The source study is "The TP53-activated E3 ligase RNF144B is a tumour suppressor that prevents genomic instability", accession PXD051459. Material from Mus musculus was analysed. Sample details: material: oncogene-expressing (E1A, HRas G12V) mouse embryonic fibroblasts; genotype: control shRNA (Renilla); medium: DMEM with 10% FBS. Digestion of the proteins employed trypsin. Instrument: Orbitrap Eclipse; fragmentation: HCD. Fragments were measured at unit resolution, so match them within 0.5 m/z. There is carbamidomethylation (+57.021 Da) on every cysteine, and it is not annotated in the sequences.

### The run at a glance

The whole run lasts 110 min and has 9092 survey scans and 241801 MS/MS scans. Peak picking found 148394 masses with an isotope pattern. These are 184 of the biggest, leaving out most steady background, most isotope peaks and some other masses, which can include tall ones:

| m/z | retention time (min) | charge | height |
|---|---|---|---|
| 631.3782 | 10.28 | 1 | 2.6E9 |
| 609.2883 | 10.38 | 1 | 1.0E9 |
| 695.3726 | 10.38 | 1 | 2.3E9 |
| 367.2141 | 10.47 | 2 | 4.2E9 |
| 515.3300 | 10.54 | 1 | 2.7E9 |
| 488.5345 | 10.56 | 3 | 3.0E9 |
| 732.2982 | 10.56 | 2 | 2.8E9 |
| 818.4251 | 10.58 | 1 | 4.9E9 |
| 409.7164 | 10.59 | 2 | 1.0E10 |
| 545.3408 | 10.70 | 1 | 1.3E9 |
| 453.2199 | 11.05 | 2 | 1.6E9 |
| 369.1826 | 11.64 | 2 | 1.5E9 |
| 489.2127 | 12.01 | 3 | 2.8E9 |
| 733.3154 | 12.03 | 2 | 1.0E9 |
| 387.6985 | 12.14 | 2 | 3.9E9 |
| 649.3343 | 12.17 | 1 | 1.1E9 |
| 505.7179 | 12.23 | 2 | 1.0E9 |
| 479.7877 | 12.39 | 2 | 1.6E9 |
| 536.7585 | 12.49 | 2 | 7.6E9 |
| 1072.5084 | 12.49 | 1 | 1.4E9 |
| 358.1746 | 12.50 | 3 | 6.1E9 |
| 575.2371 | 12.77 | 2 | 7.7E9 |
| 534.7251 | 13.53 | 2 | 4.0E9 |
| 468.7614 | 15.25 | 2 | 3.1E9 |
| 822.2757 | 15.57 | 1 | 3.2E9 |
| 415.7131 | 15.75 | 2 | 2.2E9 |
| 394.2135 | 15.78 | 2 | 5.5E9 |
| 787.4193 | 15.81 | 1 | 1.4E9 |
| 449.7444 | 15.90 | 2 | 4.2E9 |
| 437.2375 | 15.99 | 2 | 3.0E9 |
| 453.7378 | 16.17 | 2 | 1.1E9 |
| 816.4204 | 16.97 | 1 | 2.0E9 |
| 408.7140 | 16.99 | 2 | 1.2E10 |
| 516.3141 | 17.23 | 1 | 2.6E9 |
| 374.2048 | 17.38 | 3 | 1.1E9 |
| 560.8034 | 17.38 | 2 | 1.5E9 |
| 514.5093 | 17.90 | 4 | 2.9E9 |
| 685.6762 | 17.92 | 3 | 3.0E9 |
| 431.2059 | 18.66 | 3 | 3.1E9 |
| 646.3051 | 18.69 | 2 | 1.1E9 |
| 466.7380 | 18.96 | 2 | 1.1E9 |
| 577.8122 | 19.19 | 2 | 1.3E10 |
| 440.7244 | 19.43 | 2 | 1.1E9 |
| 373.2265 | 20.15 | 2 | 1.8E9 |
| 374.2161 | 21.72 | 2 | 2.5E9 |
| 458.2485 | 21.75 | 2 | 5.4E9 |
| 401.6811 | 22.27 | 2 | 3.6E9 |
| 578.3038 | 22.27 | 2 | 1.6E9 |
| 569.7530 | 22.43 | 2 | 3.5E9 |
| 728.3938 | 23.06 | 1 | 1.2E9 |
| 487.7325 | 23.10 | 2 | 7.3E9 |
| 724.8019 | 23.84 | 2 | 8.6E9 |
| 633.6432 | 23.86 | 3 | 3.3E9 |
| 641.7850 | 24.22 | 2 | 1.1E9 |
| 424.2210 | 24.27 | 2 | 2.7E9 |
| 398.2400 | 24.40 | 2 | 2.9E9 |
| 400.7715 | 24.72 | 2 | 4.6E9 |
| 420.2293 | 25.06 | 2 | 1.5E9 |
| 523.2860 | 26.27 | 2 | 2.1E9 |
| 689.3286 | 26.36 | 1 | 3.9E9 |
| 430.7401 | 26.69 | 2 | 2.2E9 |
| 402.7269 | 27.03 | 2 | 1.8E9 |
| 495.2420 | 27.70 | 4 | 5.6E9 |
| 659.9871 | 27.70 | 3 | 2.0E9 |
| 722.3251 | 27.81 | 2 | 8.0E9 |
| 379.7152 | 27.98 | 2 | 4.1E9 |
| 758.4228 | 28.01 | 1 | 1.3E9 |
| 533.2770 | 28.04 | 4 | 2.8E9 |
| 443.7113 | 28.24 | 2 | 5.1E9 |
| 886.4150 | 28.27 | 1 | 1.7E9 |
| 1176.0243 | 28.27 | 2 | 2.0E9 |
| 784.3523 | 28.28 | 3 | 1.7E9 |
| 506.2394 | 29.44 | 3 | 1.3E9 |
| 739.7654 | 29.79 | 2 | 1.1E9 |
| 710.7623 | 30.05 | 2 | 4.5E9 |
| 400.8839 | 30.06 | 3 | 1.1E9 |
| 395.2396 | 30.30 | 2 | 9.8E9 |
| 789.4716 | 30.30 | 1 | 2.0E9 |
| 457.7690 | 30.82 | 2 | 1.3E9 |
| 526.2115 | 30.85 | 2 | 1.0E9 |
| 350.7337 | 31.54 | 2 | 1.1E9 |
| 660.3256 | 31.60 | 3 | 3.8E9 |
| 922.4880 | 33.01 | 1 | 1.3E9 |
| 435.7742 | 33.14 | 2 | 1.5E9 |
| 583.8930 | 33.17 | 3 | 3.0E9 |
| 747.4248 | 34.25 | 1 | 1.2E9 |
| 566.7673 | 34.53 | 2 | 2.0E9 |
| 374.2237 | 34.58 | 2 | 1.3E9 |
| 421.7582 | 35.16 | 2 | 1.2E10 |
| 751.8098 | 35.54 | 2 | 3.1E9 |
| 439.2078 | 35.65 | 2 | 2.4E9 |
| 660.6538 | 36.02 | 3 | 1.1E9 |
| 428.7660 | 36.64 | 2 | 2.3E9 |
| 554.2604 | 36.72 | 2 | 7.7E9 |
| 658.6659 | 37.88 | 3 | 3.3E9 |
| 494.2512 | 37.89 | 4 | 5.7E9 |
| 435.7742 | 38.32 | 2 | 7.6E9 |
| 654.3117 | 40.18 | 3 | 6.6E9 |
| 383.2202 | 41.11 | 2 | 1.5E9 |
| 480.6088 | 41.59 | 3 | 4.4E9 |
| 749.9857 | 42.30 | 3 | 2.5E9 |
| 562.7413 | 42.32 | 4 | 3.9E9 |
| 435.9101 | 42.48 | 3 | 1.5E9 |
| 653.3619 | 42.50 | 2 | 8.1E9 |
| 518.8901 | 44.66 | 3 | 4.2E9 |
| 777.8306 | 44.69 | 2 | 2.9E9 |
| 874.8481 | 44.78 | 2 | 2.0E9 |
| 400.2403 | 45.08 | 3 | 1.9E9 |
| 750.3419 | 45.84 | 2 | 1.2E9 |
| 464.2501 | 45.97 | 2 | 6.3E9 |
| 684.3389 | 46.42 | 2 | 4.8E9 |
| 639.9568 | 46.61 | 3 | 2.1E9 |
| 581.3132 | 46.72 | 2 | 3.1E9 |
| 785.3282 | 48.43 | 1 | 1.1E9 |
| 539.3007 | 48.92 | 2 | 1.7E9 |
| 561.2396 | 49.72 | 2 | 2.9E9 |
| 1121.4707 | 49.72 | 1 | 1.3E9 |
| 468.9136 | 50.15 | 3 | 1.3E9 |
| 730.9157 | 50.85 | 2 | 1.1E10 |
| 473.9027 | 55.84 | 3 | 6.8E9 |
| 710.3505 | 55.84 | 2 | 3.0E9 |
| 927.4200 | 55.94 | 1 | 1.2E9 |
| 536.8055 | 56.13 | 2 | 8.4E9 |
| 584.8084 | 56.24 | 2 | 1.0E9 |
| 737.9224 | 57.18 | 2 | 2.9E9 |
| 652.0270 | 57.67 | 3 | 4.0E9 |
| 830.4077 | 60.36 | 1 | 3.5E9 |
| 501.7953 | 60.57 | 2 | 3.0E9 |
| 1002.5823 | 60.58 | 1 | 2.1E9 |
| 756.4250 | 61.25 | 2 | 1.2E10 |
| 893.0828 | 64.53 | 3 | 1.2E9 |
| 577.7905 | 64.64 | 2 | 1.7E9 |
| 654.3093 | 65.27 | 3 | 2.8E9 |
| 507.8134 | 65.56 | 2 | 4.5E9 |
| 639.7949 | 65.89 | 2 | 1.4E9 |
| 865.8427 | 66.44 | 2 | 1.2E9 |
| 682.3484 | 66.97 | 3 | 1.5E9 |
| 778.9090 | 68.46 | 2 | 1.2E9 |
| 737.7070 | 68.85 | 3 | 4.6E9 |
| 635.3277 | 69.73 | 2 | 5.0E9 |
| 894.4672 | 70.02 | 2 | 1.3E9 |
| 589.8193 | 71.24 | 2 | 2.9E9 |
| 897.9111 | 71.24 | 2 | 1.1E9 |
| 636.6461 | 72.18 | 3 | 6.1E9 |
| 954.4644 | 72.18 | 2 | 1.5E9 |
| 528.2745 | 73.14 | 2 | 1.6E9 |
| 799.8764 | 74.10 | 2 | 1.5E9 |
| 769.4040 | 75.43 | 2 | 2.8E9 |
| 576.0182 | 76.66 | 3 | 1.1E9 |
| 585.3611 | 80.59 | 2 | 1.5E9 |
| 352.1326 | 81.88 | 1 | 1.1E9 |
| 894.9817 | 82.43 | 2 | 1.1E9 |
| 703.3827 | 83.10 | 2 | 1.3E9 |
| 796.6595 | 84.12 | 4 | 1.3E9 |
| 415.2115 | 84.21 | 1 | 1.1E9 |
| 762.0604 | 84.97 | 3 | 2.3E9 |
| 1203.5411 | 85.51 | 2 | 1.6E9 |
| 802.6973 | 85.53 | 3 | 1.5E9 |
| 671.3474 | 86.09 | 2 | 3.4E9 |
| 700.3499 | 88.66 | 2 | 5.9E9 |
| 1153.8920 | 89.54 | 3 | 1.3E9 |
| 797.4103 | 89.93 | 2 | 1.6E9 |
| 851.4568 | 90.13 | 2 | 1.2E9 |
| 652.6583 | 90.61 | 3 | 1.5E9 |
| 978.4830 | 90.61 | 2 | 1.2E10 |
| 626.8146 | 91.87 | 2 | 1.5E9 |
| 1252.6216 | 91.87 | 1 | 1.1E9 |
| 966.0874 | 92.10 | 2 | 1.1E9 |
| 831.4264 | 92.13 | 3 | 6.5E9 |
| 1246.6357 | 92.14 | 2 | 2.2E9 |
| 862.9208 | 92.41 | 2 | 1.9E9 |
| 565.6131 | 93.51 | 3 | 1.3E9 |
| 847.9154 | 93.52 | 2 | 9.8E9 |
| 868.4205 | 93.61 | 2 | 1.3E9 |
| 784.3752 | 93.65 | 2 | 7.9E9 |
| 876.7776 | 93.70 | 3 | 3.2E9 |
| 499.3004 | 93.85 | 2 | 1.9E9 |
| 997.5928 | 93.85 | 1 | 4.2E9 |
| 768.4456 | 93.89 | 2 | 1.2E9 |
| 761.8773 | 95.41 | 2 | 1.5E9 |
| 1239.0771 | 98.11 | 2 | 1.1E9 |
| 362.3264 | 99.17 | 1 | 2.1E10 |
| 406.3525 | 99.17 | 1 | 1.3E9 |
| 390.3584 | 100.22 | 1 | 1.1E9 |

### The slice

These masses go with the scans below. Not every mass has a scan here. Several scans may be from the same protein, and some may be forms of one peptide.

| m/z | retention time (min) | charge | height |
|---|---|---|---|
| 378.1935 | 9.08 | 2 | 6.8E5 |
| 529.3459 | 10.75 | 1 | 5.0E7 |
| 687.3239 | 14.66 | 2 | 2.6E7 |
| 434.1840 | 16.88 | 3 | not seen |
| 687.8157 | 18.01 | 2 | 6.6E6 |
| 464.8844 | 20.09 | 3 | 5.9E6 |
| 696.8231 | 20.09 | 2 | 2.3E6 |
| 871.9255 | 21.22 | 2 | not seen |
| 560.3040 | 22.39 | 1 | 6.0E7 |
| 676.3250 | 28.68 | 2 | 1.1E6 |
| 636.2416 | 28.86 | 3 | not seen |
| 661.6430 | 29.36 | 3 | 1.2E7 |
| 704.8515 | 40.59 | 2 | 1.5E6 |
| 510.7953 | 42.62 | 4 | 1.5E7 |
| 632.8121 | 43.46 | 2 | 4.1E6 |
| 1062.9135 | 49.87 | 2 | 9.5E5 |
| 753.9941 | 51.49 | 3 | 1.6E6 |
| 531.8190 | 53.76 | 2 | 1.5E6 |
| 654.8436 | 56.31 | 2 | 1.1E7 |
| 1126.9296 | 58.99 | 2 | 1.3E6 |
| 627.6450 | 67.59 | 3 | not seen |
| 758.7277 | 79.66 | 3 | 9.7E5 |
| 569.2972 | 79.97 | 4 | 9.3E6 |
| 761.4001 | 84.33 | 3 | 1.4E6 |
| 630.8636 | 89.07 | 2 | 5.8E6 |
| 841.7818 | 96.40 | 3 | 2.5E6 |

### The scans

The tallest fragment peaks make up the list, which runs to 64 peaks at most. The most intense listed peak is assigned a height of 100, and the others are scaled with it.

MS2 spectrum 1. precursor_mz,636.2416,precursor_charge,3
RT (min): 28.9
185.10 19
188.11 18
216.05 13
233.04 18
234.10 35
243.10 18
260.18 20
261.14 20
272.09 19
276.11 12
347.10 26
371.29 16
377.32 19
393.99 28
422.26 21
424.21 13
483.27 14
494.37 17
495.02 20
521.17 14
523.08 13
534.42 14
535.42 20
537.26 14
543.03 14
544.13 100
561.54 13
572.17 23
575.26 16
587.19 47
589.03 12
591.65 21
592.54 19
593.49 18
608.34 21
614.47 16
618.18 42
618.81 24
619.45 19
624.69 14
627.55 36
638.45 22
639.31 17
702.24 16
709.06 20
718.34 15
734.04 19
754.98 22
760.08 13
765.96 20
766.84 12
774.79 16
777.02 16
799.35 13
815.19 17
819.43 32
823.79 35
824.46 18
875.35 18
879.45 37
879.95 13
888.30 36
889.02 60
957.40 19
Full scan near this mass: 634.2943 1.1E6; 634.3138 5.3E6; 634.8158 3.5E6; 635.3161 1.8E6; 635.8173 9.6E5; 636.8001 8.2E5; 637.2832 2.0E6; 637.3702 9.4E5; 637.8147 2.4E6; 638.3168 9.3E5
Annotation: 233.04 [a2+]; 234.10 [y2+]; 243.10 [b2-H2O+]; 261.14 [b2+]; 347.10 [y3+]; 575.26 [y5+]; 709.06 [y12++]; 819.43 [y7+]; 823.79 [y14++]; 888.30 [y15++]
Leading candidate: MEDDHDDDDDEEVISK (near certain)

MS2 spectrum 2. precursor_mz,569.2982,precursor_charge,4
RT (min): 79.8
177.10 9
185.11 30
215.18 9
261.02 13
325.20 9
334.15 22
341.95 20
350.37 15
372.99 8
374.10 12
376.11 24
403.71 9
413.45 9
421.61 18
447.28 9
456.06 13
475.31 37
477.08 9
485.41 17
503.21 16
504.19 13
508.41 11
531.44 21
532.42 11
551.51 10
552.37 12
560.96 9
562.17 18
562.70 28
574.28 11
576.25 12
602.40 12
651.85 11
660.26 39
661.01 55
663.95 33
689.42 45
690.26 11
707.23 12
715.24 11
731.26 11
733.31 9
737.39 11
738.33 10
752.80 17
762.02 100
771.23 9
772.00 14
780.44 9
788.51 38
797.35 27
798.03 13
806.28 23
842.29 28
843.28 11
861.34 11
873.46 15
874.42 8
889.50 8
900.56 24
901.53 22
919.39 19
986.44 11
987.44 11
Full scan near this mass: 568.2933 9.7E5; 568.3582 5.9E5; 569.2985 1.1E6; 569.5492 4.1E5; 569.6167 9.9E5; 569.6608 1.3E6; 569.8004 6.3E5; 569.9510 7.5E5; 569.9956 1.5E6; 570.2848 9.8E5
Annotation: 185.11 [a2+]; 261.02 [y2+]; 374.10 [y3+]; 421.61 [b7++]; 503.21 [y4+]; 576.25 [b10++]; 602.40 [y5+]; 660.26 [y12++]; 715.24 [y6+]; 780.44 [b14++]; 842.29 [b7+]; 843.28 [b7+ M+1]; 873.46 [y8+]; 874.42 [y8+ M+1]; 889.50 [y16++]; 986.44 [y9+]
Leading candidate: DPFHANCLPVHIGTLVELNK (near certain)

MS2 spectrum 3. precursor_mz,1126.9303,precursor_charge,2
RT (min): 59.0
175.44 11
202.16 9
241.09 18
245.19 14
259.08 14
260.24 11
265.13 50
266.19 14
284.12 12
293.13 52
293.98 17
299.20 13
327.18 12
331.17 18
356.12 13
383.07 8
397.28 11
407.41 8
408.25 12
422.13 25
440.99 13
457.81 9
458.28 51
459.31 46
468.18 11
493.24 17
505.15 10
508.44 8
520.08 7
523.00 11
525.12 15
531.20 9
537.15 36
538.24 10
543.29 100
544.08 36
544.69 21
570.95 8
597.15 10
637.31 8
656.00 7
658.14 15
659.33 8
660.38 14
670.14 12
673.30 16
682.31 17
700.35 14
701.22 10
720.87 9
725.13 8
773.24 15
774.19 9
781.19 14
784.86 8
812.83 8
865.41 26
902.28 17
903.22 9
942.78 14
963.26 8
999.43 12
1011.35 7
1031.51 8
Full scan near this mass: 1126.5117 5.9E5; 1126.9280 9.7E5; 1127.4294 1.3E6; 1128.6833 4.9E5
Annotation: 265.13 [a2+]; 293.13 [b2+]; 331.17 [y3+]; 422.13 [b3+]; 520.08 [b4-NH3+]; 537.15 [b4+]; 538.24 [b4+ M+1]; 543.29 [y5+]; 700.35 [b5+]; 773.24 [y7+]; 774.19 [y7+ M+1]; 902.28 [y8+]; 903.22 [y8+ M+1]; 1031.51 [y9+]
Leading candidate: YEEDYYEDDEEDDPDALK (near certain)

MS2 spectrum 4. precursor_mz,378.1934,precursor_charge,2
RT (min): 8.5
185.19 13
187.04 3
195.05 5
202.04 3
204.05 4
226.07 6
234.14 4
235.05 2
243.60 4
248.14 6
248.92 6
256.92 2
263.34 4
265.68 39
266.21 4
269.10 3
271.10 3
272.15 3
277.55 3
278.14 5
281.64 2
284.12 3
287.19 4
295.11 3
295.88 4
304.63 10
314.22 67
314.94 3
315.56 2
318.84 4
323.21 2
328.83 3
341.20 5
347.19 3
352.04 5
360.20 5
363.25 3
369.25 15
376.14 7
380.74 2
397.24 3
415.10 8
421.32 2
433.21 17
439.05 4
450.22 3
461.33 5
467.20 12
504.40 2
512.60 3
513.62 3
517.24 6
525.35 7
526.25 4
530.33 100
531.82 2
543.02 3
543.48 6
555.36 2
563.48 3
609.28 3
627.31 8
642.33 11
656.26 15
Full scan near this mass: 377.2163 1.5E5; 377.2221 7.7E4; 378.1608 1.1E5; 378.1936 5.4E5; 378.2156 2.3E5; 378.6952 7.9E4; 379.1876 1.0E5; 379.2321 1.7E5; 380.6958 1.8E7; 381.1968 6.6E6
Annotation: 226.07 [b3+]; 265.68 [y6++]; 314.22 [y7++]; 323.21 [b4+]; 369.25 [precursor-H2O++]; 376.14 [y4+]; 415.10 [y5-H2O+]; 433.21 [y5+]; 530.33 [y6+]; 609.28 [y7-H2O+]; 627.31 [y7+]
Leading candidate: AGPPGGGSR (near certain)

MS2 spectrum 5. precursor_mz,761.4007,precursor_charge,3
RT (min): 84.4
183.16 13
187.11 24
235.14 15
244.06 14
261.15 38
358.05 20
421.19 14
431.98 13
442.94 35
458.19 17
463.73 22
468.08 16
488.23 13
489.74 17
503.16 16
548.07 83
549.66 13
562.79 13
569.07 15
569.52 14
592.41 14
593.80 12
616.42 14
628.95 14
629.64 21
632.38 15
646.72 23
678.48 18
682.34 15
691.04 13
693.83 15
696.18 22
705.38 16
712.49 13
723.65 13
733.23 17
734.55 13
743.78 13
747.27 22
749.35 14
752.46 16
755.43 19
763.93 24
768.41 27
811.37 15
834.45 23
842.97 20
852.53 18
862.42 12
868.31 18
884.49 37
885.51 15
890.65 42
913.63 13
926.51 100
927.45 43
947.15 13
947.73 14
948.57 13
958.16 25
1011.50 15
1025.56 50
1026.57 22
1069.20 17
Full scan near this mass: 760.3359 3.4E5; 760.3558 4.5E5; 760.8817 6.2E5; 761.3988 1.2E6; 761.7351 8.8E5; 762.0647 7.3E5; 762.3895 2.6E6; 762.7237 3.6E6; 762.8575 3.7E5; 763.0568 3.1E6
Annotation: 261.15 [y2+]; 442.94 [y7++]; 463.73 [b8++]; 503.16 [y4+]; 548.07 [y9++]; 616.42 [y5+]; 629.64 [y10++]; 682.34 [b6+]; 691.04 [b12-H2O++]; 755.43 [precursor-H2O+++]; 768.41 [b13++]; 811.37 [b7+]; 884.49 [y7+]; 885.51 [y7+ M+1]; 890.65 [b15++]; 926.51 [b8+]; 927.45 [b8+ M+1]; 947.15 [b16++]; 1011.50 [b17++]; 1025.56 [b9+]; 1026.57 [b9+ M+1]
Leading candidate: RDPVTLEDVYPIHMILENK (near certain)

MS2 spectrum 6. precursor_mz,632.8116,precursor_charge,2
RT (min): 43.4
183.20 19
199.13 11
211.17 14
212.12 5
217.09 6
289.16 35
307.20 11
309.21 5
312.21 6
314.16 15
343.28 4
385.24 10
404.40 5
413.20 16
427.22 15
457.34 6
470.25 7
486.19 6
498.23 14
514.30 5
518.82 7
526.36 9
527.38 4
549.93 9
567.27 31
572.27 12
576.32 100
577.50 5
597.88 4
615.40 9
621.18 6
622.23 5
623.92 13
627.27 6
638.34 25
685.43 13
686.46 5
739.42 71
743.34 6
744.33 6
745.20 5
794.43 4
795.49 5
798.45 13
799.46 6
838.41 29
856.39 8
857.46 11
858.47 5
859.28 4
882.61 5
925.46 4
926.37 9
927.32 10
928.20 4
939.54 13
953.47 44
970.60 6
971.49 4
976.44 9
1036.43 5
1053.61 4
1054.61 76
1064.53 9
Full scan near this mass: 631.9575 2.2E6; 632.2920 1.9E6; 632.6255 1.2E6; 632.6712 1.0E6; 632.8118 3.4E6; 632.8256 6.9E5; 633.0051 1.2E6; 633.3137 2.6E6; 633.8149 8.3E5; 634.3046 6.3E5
Annotation: 183.20 [a2+]; 211.17 [b2+]; 289.16 [y2+]; 312.21 [b3+]; 427.22 [b4+]; 526.36 [b5+]; 527.38 [b5+ M+1]; 567.27 [y4+]; 576.32 [y10++]; 623.92 [precursor-H2O++]; 627.27 [b6+]; 638.34 [y5+]; 739.42 [y6+]; 838.41 [y7+]; 953.47 [y8+]; 976.44 [b9+]; 1036.43 [y9-H2O+]; 1054.61 [y9+]
Leading candidate: LPTDVTAYDNR (near certain)

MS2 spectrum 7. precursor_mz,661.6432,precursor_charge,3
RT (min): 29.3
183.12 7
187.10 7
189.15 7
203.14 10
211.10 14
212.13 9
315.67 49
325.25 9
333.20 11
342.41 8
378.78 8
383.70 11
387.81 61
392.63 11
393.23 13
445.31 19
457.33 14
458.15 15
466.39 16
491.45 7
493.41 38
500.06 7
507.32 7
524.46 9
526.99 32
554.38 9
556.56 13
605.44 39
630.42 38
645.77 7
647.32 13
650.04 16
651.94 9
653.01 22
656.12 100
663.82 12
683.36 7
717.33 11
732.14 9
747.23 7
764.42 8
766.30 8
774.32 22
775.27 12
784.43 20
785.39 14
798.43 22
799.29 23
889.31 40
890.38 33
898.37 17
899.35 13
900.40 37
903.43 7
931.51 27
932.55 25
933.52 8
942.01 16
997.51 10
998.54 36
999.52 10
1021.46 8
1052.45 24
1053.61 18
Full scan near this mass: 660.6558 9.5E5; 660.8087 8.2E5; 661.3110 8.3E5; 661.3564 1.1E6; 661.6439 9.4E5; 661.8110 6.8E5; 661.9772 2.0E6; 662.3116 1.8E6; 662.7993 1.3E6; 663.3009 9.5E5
Annotation: 189.15 [b2+]; 315.67 [y5++]; 333.20 [y3+]; 342.41 [b6++]; 387.81 [y7++]; 445.31 [y8++]; 457.33 [b8-H2O++]; 466.39 [b8++]; 493.41 [y4+]; 526.99 [y9++]; 605.44 [b10++]; 630.42 [y5+]; 683.36 [b6+]; 717.33 [y6+]; 774.32 [y7+]; 775.27 [y7+ M+1]; 784.43 [b7+]; 889.31 [y8+]; 931.51 [b8+]; 1052.45 [y9+]; 1053.61 [y9+ M+1]
Leading candidate: TSLRPQTFYDGSHCSAR (near certain)

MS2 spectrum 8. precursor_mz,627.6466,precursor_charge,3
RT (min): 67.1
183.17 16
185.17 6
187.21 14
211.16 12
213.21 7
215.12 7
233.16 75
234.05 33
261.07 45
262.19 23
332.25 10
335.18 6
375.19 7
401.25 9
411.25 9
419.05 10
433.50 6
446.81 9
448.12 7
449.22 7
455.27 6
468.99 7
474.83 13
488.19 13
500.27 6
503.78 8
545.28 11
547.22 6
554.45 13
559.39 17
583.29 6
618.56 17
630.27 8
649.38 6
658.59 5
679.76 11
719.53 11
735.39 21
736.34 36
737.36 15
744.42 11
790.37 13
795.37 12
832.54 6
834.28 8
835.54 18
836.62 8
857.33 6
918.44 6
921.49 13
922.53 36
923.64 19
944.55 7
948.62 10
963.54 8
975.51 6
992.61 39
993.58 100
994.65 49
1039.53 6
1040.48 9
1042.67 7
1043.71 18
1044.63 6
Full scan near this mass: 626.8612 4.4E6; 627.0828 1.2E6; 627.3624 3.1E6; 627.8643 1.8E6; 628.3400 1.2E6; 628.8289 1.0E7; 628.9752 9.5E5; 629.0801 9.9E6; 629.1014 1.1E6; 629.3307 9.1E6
Annotation: 375.19 [y3+]; 411.25 [b4+]; 446.81 [b8++]; 488.19 [y4+]; 559.39 [y5+]; 630.27 [y6+]; 679.76 [y12++]; 736.34 [y13++]; 790.37 [y7+]; 795.37 [b7+]; 918.44 [y8+]; 963.54 [b9+]
Leading candidate: [Gln->pyro-Glu]-QGELLRDPAQCAAIAER (very likely)

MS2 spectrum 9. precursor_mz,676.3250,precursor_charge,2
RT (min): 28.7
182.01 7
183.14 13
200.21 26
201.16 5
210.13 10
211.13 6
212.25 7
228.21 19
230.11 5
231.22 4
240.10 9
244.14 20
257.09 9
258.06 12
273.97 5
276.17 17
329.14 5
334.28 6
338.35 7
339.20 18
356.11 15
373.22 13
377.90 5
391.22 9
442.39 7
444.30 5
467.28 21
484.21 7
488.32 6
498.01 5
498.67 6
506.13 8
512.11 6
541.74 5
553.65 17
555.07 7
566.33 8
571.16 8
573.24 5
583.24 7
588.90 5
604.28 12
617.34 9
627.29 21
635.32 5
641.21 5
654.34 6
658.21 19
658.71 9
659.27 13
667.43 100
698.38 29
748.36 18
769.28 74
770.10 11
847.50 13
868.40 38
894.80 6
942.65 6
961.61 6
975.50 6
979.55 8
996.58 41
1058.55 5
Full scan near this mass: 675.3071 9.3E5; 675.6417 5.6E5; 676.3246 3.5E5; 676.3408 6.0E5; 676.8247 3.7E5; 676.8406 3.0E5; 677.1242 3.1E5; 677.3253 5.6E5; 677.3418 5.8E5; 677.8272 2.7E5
Annotation: 200.21 [a2+]; 210.13 [b2-H2O+]; 228.21 [b2+]; 338.35 [b3-H2O+]; 339.20 [b3-NH3+]; 356.11 [b3+]; 467.28 [b4-NH3+]; 484.21 [b4+]; 566.33 [b5-NH3+]; 583.24 [b5+]; 627.29 [y4+]; 654.34 [b6+]; 667.43 [precursor-H2O++]; 698.38 [y5+]; 769.28 [y6+]; 770.10 [y6+ M+1]; 868.40 [y7+]; 979.55 [y8-NH3+]; 996.58 [y8+]
Leading candidate: QVQQVAAEYCR (near certain)

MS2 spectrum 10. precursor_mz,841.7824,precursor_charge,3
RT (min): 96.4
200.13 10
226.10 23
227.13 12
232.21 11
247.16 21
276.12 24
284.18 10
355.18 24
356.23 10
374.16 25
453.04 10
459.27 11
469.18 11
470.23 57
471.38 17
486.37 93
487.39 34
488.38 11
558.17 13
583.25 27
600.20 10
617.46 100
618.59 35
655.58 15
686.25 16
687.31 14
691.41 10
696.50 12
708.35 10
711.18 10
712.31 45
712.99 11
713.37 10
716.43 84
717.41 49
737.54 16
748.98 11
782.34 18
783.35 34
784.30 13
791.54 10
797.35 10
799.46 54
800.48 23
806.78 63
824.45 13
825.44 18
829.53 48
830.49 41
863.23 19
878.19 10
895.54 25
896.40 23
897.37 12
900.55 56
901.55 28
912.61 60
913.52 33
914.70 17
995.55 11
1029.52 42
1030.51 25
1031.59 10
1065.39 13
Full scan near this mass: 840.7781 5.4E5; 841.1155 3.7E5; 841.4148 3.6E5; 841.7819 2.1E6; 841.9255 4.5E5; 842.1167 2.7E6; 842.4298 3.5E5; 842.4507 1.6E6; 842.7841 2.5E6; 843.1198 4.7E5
Annotation: 232.21 [a2+]; 374.16 [b3+]; 459.27 [a4+]; 470.23 [b4-NH3+]; 471.38 [b4-NH3+ M+1]; 486.37 [y4+]; 487.39 [y4+ M+1]; 617.46 [y5+]; 618.59 [y5+ M+1]; 691.41 [b12++]; 716.43 [y6+]; 717.41 [y6+ M+1]; 799.46 [b7+]; 800.48 [b7+ M+1]; 806.78 [y14++]; 829.53 [y7+]; 863.23 [y15++]; 895.54 [b8-NH3+ or b16-H2O++]; 900.55 [y8+]; 901.55 [y8+ M+1]; 912.61 [b8+]; 913.52 [b8+ M+1]; 1029.52 [y9+]; 1030.51 [y9+ M+1]
Leading candidate: CVNIAQLLPQEDLEALVMPTLR (near certain)

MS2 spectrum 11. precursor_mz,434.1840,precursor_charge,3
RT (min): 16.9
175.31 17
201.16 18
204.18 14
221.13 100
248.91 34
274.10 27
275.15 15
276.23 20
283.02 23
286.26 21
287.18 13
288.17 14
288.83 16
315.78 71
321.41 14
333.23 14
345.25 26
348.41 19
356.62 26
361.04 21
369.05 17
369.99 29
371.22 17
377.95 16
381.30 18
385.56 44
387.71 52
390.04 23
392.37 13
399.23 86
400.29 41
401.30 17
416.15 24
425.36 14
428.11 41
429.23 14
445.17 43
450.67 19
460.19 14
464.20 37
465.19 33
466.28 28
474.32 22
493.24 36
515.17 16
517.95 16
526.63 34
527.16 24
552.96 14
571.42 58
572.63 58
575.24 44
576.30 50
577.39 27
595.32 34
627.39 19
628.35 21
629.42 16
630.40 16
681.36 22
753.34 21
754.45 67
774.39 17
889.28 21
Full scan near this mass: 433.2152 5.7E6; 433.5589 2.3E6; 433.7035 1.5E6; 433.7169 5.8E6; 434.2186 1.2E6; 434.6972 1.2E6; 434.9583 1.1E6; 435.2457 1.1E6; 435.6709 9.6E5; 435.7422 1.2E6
Relative to scan 7, the neutral mass is about 682.38 Da lighter. Recurring here: that scan's y3+, y4+, y5++, y7+, y7++, y8+, y8++ and y9++.
Annotation: 175.31 [y1+]; 221.13 [a2+]; 315.78 [y5++]; 333.23 [y3+]; 387.71 [y7++]; 445.17 [y8++]; 493.24 [y4+]; 526.63 [y9++]; 527.16 [b4+]; 774.39 [y7+]; 889.28 [y8+]
Leading candidate: TFYDGSHCSAR (near certain)

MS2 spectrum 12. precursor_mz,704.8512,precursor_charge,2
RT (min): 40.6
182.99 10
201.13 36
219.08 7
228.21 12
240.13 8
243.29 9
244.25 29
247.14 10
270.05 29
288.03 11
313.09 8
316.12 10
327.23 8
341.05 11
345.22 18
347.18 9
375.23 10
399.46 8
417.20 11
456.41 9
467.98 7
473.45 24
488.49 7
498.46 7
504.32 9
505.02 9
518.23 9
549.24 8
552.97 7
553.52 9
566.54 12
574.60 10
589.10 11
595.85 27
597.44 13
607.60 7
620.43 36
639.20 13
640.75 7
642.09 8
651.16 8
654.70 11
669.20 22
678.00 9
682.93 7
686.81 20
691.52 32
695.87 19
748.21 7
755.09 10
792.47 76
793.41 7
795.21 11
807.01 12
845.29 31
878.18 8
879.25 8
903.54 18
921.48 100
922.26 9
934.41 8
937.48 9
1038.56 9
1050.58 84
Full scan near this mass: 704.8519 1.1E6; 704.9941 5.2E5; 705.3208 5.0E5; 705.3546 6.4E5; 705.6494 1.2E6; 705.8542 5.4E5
Annotation: 201.13 [b2+]; 244.25 [y2+]; 327.23 [y3-H2O+]; 345.22 [y3+]; 473.45 [y4+]; 620.43 [y5+]; 691.52 [y6+]; 695.87 [precursor-H2O++]; 792.47 [y7+]; 793.41 [y7+ M+1]; 903.54 [y8-H2O+]; 921.48 [y8+]; 1050.58 [y9+]
Leading candidate: LSSAEETAFQTPK (near certain)

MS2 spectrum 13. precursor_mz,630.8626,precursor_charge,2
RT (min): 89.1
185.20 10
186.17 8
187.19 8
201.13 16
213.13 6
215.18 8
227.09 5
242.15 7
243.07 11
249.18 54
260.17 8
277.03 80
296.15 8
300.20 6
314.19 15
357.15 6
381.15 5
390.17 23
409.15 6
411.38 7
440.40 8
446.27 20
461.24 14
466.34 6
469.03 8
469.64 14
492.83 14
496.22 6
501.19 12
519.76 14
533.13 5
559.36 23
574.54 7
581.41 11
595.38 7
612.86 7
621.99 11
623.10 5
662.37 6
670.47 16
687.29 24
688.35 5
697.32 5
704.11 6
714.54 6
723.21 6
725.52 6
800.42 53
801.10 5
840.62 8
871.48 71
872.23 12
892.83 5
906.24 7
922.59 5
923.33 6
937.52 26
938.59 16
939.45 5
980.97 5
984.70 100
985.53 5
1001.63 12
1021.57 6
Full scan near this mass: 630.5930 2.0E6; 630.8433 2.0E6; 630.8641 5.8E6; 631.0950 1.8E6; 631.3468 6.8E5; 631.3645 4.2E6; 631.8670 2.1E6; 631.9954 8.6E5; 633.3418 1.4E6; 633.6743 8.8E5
Annotation: 242.15 [y2-H2O+]; 243.07 [y2-NH3+]; 249.18 [a2+]; 260.17 [y2+]; 277.03 [b2+]; 390.17 [b3+]; 446.27 [y4+]; 461.24 [b4+]; 492.83 [y9++]; 559.36 [y5+]; 621.99 [precursor-H2O++]; 687.29 [y6+]; 688.35 [y6+ M+1]; 800.42 [y7+]; 871.48 [y8+]; 984.70 [y9+]; 985.53 [y9+ M+1]; 1001.63 [b9+]
Leading candidate: FELALQLGELK (near certain)

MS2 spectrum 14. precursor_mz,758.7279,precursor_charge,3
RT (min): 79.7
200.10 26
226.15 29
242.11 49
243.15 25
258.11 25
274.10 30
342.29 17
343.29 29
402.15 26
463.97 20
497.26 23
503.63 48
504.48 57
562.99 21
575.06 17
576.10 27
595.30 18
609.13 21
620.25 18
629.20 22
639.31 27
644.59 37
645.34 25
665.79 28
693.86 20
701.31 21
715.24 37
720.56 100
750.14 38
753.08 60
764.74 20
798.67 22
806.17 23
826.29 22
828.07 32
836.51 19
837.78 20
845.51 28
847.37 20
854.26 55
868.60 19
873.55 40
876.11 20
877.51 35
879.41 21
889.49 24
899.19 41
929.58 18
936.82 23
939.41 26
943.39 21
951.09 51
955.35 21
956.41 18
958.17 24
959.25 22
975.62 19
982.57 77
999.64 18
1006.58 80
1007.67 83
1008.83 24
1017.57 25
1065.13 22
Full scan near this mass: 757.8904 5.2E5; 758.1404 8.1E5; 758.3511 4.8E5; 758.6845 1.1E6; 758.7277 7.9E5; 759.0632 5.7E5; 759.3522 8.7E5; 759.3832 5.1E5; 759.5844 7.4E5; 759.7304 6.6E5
Same neutral mass as scan 2, in a different charge state and at about the same time. Recurring here: that scan's y6+, y8+ and y16++.
Annotation: 497.26 [b4+]; 639.31 [y17+++]; 644.59 [b11++]; 701.31 [b12++]; 715.24 [y6+]; 720.56 [y19+++]; 753.08 [precursor-H2O+++]; 828.07 [b15-H2O++]; 854.26 [y15++]; 873.55 [y8+]; 877.51 [b16-H2O++]; 889.49 [y16++]; 951.09 [b17++]; 955.35 [b8+]; 958.17 [y17++]; 1007.67 [b18++]
Leading candidate: DPFHANCLPVHIGTLVELNK (near certain)

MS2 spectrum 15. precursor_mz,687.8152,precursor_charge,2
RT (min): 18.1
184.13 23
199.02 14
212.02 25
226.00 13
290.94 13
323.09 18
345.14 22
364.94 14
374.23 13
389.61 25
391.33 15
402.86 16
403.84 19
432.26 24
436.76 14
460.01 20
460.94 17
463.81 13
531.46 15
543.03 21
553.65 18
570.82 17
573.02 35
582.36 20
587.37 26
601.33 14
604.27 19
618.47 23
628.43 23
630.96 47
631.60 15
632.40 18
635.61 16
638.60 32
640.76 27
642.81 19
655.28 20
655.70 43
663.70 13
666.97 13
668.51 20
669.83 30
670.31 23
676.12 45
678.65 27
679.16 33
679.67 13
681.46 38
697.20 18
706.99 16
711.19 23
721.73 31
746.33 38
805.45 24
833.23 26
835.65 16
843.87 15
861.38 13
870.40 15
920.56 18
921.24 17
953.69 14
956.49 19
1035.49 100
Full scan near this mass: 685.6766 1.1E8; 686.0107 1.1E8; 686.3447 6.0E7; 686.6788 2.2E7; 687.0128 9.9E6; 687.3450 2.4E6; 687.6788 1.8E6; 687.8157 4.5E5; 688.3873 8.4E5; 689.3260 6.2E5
Annotation: 184.13 [a2+]; 212.02 [b2+]; 323.09 [b3-NH3+]; 345.14 [y3+]; 460.01 [y4+]; 582.36 [y11++]; 630.96 [y12++]; 679.16 [precursor-H2O++]; 746.33 [y7+]; 833.23 [y8+]; 920.56 [y9+]; 1035.49 [y10+]
Leading candidate: NPQN[Deamidated]SSQSADGLR (near certain)

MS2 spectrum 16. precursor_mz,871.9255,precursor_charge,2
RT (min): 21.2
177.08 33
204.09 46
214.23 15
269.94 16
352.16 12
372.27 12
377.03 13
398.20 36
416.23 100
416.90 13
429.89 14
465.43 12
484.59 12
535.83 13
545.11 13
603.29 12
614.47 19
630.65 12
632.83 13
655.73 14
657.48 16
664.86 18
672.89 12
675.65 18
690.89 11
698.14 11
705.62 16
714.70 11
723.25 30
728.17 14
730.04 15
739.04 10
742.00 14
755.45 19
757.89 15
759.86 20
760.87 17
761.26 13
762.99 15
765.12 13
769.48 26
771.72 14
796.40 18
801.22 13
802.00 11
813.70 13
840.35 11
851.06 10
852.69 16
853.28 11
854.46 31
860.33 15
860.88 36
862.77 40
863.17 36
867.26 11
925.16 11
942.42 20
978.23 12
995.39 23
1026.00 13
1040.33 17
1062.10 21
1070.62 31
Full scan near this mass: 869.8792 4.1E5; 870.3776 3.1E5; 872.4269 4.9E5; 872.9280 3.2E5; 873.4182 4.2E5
Annotation: 177.08 [a2+]; 204.09 [y2+]; 398.20 [y4-H2O+]; 416.23 [y4+]; 535.83 [y10++ or b10++]; 545.11 [y5+]; 657.48 [y12++]; 801.22 [y7+]; 854.46 [b8-NH3+ or y8-H2O+]; 862.77 [precursor-H2O++]; 942.42 [b9+]; 1070.62 [y10+]
Leading candidate: GFQPSRPTAQQEPDGK (near certain)

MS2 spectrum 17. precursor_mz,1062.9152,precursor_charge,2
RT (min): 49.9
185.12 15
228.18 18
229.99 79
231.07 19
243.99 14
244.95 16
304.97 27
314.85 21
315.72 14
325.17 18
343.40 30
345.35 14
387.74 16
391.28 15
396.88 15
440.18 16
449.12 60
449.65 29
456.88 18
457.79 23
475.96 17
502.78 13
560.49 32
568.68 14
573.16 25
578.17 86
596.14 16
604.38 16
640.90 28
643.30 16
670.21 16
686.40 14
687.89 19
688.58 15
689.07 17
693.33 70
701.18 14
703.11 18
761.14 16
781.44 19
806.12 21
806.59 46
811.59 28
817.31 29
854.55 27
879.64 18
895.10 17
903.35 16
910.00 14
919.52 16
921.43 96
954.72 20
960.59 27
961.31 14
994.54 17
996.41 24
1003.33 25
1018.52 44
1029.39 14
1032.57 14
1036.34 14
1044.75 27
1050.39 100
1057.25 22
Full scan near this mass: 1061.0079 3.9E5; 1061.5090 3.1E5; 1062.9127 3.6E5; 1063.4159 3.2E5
Annotation: 229.99 [b3+]; 304.97 [y3+]; 325.17 [b4-H2O+]; 440.18 [b5-H2O+]; 449.12 [y5+]; 573.16 [b6+]; 578.17 [y6+]; 670.21 [b7-H2O+]; 693.33 [y7+]; 806.59 [y8+]; 817.31 [b8+]; 903.35 [y9-H2O+]; 921.43 [y9+]; 1050.39 [y10+]; 1057.25 [b10-H2O+]
Leading candidate: DGGLDDDEEEEDLDEGSGTK (near certain)

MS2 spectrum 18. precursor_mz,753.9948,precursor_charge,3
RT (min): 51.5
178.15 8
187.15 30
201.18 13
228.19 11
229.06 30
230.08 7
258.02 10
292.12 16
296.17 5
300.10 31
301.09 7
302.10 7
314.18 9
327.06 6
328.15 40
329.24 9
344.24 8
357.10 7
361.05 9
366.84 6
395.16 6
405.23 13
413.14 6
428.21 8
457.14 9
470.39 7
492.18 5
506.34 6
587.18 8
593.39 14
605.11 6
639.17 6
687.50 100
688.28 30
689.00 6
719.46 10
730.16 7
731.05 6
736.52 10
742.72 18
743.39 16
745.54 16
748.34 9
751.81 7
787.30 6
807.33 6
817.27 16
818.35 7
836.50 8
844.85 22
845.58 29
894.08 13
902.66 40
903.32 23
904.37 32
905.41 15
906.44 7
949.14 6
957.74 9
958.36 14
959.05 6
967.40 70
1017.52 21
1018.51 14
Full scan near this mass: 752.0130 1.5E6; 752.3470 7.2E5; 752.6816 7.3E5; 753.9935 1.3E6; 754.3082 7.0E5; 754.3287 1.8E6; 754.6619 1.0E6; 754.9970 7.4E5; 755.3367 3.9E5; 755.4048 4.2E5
Annotation: 229.06 [b2+]; 300.10 [a3+]; 328.15 [b3+]; 344.24 [y4-H2O+]; 457.14 [b4+]; 506.34 [y6+]; 593.39 [y7+]; 687.50 [y14++]; 748.34 [precursor-H2O+++]; 751.81 [y15++]; 807.33 [y16-H2O++]; 817.27 [y9+]; 818.35 [y9+ M+1]; 844.85 [y17++]; 902.66 [y18++]; 904.37 [y10+]; 905.41 [y10+ M+1]; 967.40 [y19++]; 1017.52 [y11+]; 1018.51 [y11+ M+1]
Leading candidate: [Acetyl]-ADVEDGEEPCVLSSHSGSAGSK (near certain)

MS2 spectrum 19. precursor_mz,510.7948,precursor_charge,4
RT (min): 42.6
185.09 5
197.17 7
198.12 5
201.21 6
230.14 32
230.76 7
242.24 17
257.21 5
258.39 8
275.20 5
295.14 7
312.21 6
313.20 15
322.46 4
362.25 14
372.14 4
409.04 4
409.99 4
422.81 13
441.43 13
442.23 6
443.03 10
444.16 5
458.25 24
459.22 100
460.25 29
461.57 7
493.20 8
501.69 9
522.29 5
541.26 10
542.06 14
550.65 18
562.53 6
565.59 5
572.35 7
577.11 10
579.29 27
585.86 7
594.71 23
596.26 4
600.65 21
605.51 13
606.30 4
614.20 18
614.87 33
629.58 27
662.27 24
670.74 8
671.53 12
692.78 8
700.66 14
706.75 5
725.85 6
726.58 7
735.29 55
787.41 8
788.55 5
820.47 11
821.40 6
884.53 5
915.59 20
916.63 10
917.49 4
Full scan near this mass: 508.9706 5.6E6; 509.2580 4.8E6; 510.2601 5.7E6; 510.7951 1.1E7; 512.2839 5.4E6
Annotation: 230.14 [y4++]; 242.24 [b2+]; 257.21 [y2-H2O+]; 275.20 [y2+]; 362.25 [y3+]; 443.03 [y9++]; 459.22 [y4+]; 460.25 [y4+ M+1]; 572.35 [y5+]; 579.29 [b11++]; 600.65 [y18+++]; 629.58 [y6+]; 700.66 [y7+]; 735.29 [b15++]; 787.41 [y8+]; 788.55 [y8+ M+1]; 884.53 [y9+]
Leading candidate: LKPPTLIHGQAPSAGLPSQK (near certain)

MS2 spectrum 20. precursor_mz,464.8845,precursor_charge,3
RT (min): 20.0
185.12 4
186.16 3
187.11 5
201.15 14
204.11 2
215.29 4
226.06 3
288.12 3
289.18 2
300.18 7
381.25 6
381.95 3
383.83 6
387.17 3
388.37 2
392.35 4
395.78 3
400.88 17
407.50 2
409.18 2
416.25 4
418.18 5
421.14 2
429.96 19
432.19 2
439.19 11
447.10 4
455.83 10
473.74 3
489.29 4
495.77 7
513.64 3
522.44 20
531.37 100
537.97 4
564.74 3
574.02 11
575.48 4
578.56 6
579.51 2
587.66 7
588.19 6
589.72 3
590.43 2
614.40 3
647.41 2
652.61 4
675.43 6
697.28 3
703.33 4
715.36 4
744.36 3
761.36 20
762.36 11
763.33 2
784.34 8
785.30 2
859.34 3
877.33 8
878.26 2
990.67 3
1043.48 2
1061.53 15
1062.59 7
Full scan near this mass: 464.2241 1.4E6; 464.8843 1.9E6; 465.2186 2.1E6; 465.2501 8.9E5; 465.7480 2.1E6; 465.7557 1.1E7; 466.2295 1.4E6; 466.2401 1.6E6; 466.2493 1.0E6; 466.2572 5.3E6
Annotation: 185.12 [b2+]; 201.15 [y2-H2O+]; 409.18 [b4+]; 447.10 [y4+]; 473.74 [b9++]; 522.44 [b10-H2O++]; 531.37 [b10++]; 675.43 [b6+]; 859.34 [b8+]; 1061.53 [b10+]; 1062.59 [b10+ M+1]
Leading candidate: AISHEHSPSDLEA (near certain)

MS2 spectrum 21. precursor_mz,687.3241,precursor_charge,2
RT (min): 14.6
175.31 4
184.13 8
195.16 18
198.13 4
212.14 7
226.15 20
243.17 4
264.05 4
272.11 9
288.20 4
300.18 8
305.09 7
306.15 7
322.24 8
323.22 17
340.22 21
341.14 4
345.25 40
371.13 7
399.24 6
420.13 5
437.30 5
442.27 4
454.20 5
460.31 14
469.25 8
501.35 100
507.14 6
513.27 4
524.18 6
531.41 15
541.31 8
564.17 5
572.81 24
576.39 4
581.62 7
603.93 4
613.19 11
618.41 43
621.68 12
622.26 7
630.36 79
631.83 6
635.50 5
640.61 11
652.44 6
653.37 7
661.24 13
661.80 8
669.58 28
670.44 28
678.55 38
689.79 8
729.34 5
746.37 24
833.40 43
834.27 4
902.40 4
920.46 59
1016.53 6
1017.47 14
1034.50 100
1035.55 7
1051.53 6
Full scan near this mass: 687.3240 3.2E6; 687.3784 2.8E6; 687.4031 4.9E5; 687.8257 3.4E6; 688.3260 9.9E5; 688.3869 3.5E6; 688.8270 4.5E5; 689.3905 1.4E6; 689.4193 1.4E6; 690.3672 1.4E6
Compared with scan 15, this peptide measures about 0.98 Da lighter. Recurring here: that scan's b2+, y3+, y4+, y7+, y8+ and y9+.
Annotation: 184.13 [a2+]; 195.16 [b2-NH3+]; 212.14 [b2+]; 288.20 [y2+]; 322.24 [b3-H2O+]; 323.22 [b3-NH3+]; 340.22 [b3+]; 345.25 [y3+]; 437.30 [b4-NH3+]; 442.27 [y4-H2O+]; 454.20 [b4+]; 460.31 [y4+]; 524.18 [b5-NH3+]; 531.41 [y5+]; 541.31 [b5+]; 572.81 [y11-H2O++]; 618.41 [y6+]; 630.36 [y12++]; 678.55 [precursor-H2O++]; 729.34 [y7-NH3+]; 746.37 [y7+]; 833.40 [y8+]; 834.27 [y8+ M+1]; 902.40 [y9-H2O+]; 920.46 [y9+]; 1016.53 [y10-H2O+]; 1017.47 [y10-NH3+]; 1034.50 [y10+]; 1035.55 [y10+ M+1]
Leading candidate: NPQNSSQSADGLR (near certain)

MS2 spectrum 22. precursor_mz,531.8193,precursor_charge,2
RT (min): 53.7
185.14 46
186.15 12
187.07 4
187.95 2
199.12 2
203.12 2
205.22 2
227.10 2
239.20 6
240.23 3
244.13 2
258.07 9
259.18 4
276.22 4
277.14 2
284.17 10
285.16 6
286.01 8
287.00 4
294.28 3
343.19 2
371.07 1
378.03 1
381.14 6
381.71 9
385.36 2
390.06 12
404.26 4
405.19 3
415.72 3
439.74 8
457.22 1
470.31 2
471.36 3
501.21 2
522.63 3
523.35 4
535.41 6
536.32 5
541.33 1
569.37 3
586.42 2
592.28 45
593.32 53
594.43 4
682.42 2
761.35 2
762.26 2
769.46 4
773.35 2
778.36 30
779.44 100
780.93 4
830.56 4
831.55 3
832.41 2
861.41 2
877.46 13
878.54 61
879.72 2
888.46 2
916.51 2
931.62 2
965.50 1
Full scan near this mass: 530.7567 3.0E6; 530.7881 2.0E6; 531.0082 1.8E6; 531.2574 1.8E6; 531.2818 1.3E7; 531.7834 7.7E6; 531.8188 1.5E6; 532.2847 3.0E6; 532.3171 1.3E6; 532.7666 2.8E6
Annotation: 185.14 [b2+]; 284.17 [y2+ or b3+]; 381.71 [y7-H2O++ or y7-NH3++]; 390.06 [y7++]; 439.74 [y8++]; 569.37 [y5+]; 593.32 [b6+]; 594.43 [b6+ M+1]; 779.44 [y7+]; 878.54 [y8+]; 879.72 [y8+ M+1]; 916.51 [b9+]
Leading candidate: ALVPLVADHK (near certain)

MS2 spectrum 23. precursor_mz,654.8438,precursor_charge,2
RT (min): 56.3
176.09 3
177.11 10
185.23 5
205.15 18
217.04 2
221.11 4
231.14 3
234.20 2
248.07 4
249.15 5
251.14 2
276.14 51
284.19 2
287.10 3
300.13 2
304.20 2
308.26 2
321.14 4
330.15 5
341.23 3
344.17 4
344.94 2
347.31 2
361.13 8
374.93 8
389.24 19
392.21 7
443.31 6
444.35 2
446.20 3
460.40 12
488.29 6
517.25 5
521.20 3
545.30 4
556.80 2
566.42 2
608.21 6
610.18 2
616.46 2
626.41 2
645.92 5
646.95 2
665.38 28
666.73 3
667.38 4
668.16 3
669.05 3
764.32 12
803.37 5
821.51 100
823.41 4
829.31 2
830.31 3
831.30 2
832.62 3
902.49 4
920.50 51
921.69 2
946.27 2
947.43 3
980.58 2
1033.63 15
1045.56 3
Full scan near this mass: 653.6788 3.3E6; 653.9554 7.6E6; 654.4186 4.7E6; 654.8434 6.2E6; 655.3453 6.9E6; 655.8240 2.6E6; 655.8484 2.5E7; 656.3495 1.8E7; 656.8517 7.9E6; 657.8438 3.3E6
Annotation: 177.11 [a2+]; 205.15 [b2+]; 234.20 [y2+]; 248.07 [a3+]; 276.14 [b3+]; 304.20 [y3-NH3+]; 321.14 [y3+]; 361.13 [a4+]; 389.24 [b4+]; 392.21 [y4+]; 460.40 [a5+]; 488.29 [b5+]; 521.20 [y5+]; 545.30 [b6+]; 608.21 [y6+]; 665.38 [y7+]; 764.32 [y8+]; 803.37 [y9-H2O+]; 821.51 [y9+]; 902.49 [y10-H2O+]; 920.50 [y10+]; 921.69 [y10+ M+1]; 1033.63 [y11+]
Leading candidate: GFALVGVGSEASSK (near certain)

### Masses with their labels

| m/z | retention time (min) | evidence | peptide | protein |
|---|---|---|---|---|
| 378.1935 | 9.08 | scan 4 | AGPPGGGSR | Cpsf6 |
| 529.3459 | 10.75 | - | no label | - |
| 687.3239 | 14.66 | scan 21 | NPQNSSQSADGLR | U2af1 |
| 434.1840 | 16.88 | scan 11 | TFYDGSHCSAR | Mtap |
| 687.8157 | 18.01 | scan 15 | NPQN[Deamidated]SSQSADGLR | U2af1 |
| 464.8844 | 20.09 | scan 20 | AISHEHSPSDLEA | Ppp2r1a |
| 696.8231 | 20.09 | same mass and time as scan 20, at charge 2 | AISHEHSPSDLEA | Ppp2r1a |
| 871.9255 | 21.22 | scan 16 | GFQPSRPTAQQEPDGK | Copb2 |
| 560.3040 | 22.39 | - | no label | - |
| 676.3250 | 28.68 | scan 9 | QVQQVAAEYCR | Ddx5 |
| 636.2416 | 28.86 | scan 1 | MEDDHDDDDDEEVISK | Gtf3c1 |
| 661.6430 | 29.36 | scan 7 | TSLRPQTFYDGSHCSAR | Mtap |
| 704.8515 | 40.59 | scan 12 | LSSAEETAFQTPK | Ndc1 |
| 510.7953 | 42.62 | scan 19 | LKPPTLIHGQAPSAGLPSQK | Ranbp3 |
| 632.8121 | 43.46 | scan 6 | LPTDVTAYDNR | Nudcd1 |
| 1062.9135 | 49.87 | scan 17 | DGGLDDDEEEEDLDEGSGTK | Gtf3c1 |
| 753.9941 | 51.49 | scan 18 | [Acetyl]-ADVEDGEEPCVLSSHSGSAGSK | Rnf7 |
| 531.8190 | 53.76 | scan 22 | ALVPLVADHK | Hgfac |
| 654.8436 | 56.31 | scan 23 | GFALVGVGSEASSK | Cpsf6 |
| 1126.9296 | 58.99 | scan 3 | YEEDYYEDDEEDDPDALK | Ipo9 |
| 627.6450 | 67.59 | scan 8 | [Gln->pyro-Glu]-QGELLRDPAQCAAIAER | Nudcd1 |
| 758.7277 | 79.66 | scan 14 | DPFHANCLPVHIGTLVELNK | Cdc16 |
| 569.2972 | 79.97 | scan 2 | DPFHANCLPVHIGTLVELNK | Cdc16 |
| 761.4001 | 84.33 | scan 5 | RDPVTLEDVYPIHMILENK | Gtf3c1 |
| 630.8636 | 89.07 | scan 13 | FELALQLGELK | Copb2 |
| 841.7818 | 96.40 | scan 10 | CVNIAQLLPQEDLEALVMPTLR | Ppp2r1a |

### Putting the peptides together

- Scans 1, 5 and 17: 3 peptides of General transcription factor 3C polypeptide 1 (Gtf3c1, Q8K284). These scans cover residues 89-107, 343-358 and 1603-1622 of its 2101 residues.
- Scans 4 and 23: 2 peptides of Cleavage and polyadenylation specificity factor subunit 6 (Cpsf6, Q6NVF9). These scans cover residues 125-138 and 186-194 of its 551 residues.
- Scans 6 and 8: 2 peptides of NudC domain-containing protein 1 (Nudcd1, Q6PIP5). These scans cover residues 103-113 and 365-381 of its 582 residues.
- Scans 7 and 11: 2 peptides of S-methyl-5'-thioadenosine phosphorylase (Mtap, Q9CQ65). These scans cover residues 117-133 of its 283 residues.
- Scans 10 and 20: 2 peptides of Serine/threonine-protein phosphatase 2A 65 kDa regulatory subunit A alpha isoform (Ppp2r1a, Q76MZ3). These scans cover residues 114-126 and 228-249 of its 589 residues.
- Scans 13 and 16: 2 peptides of Coatomer subunit beta' (Copb2, O55029). These scans cover residues 645-655 and 841-856 of its 905 residues.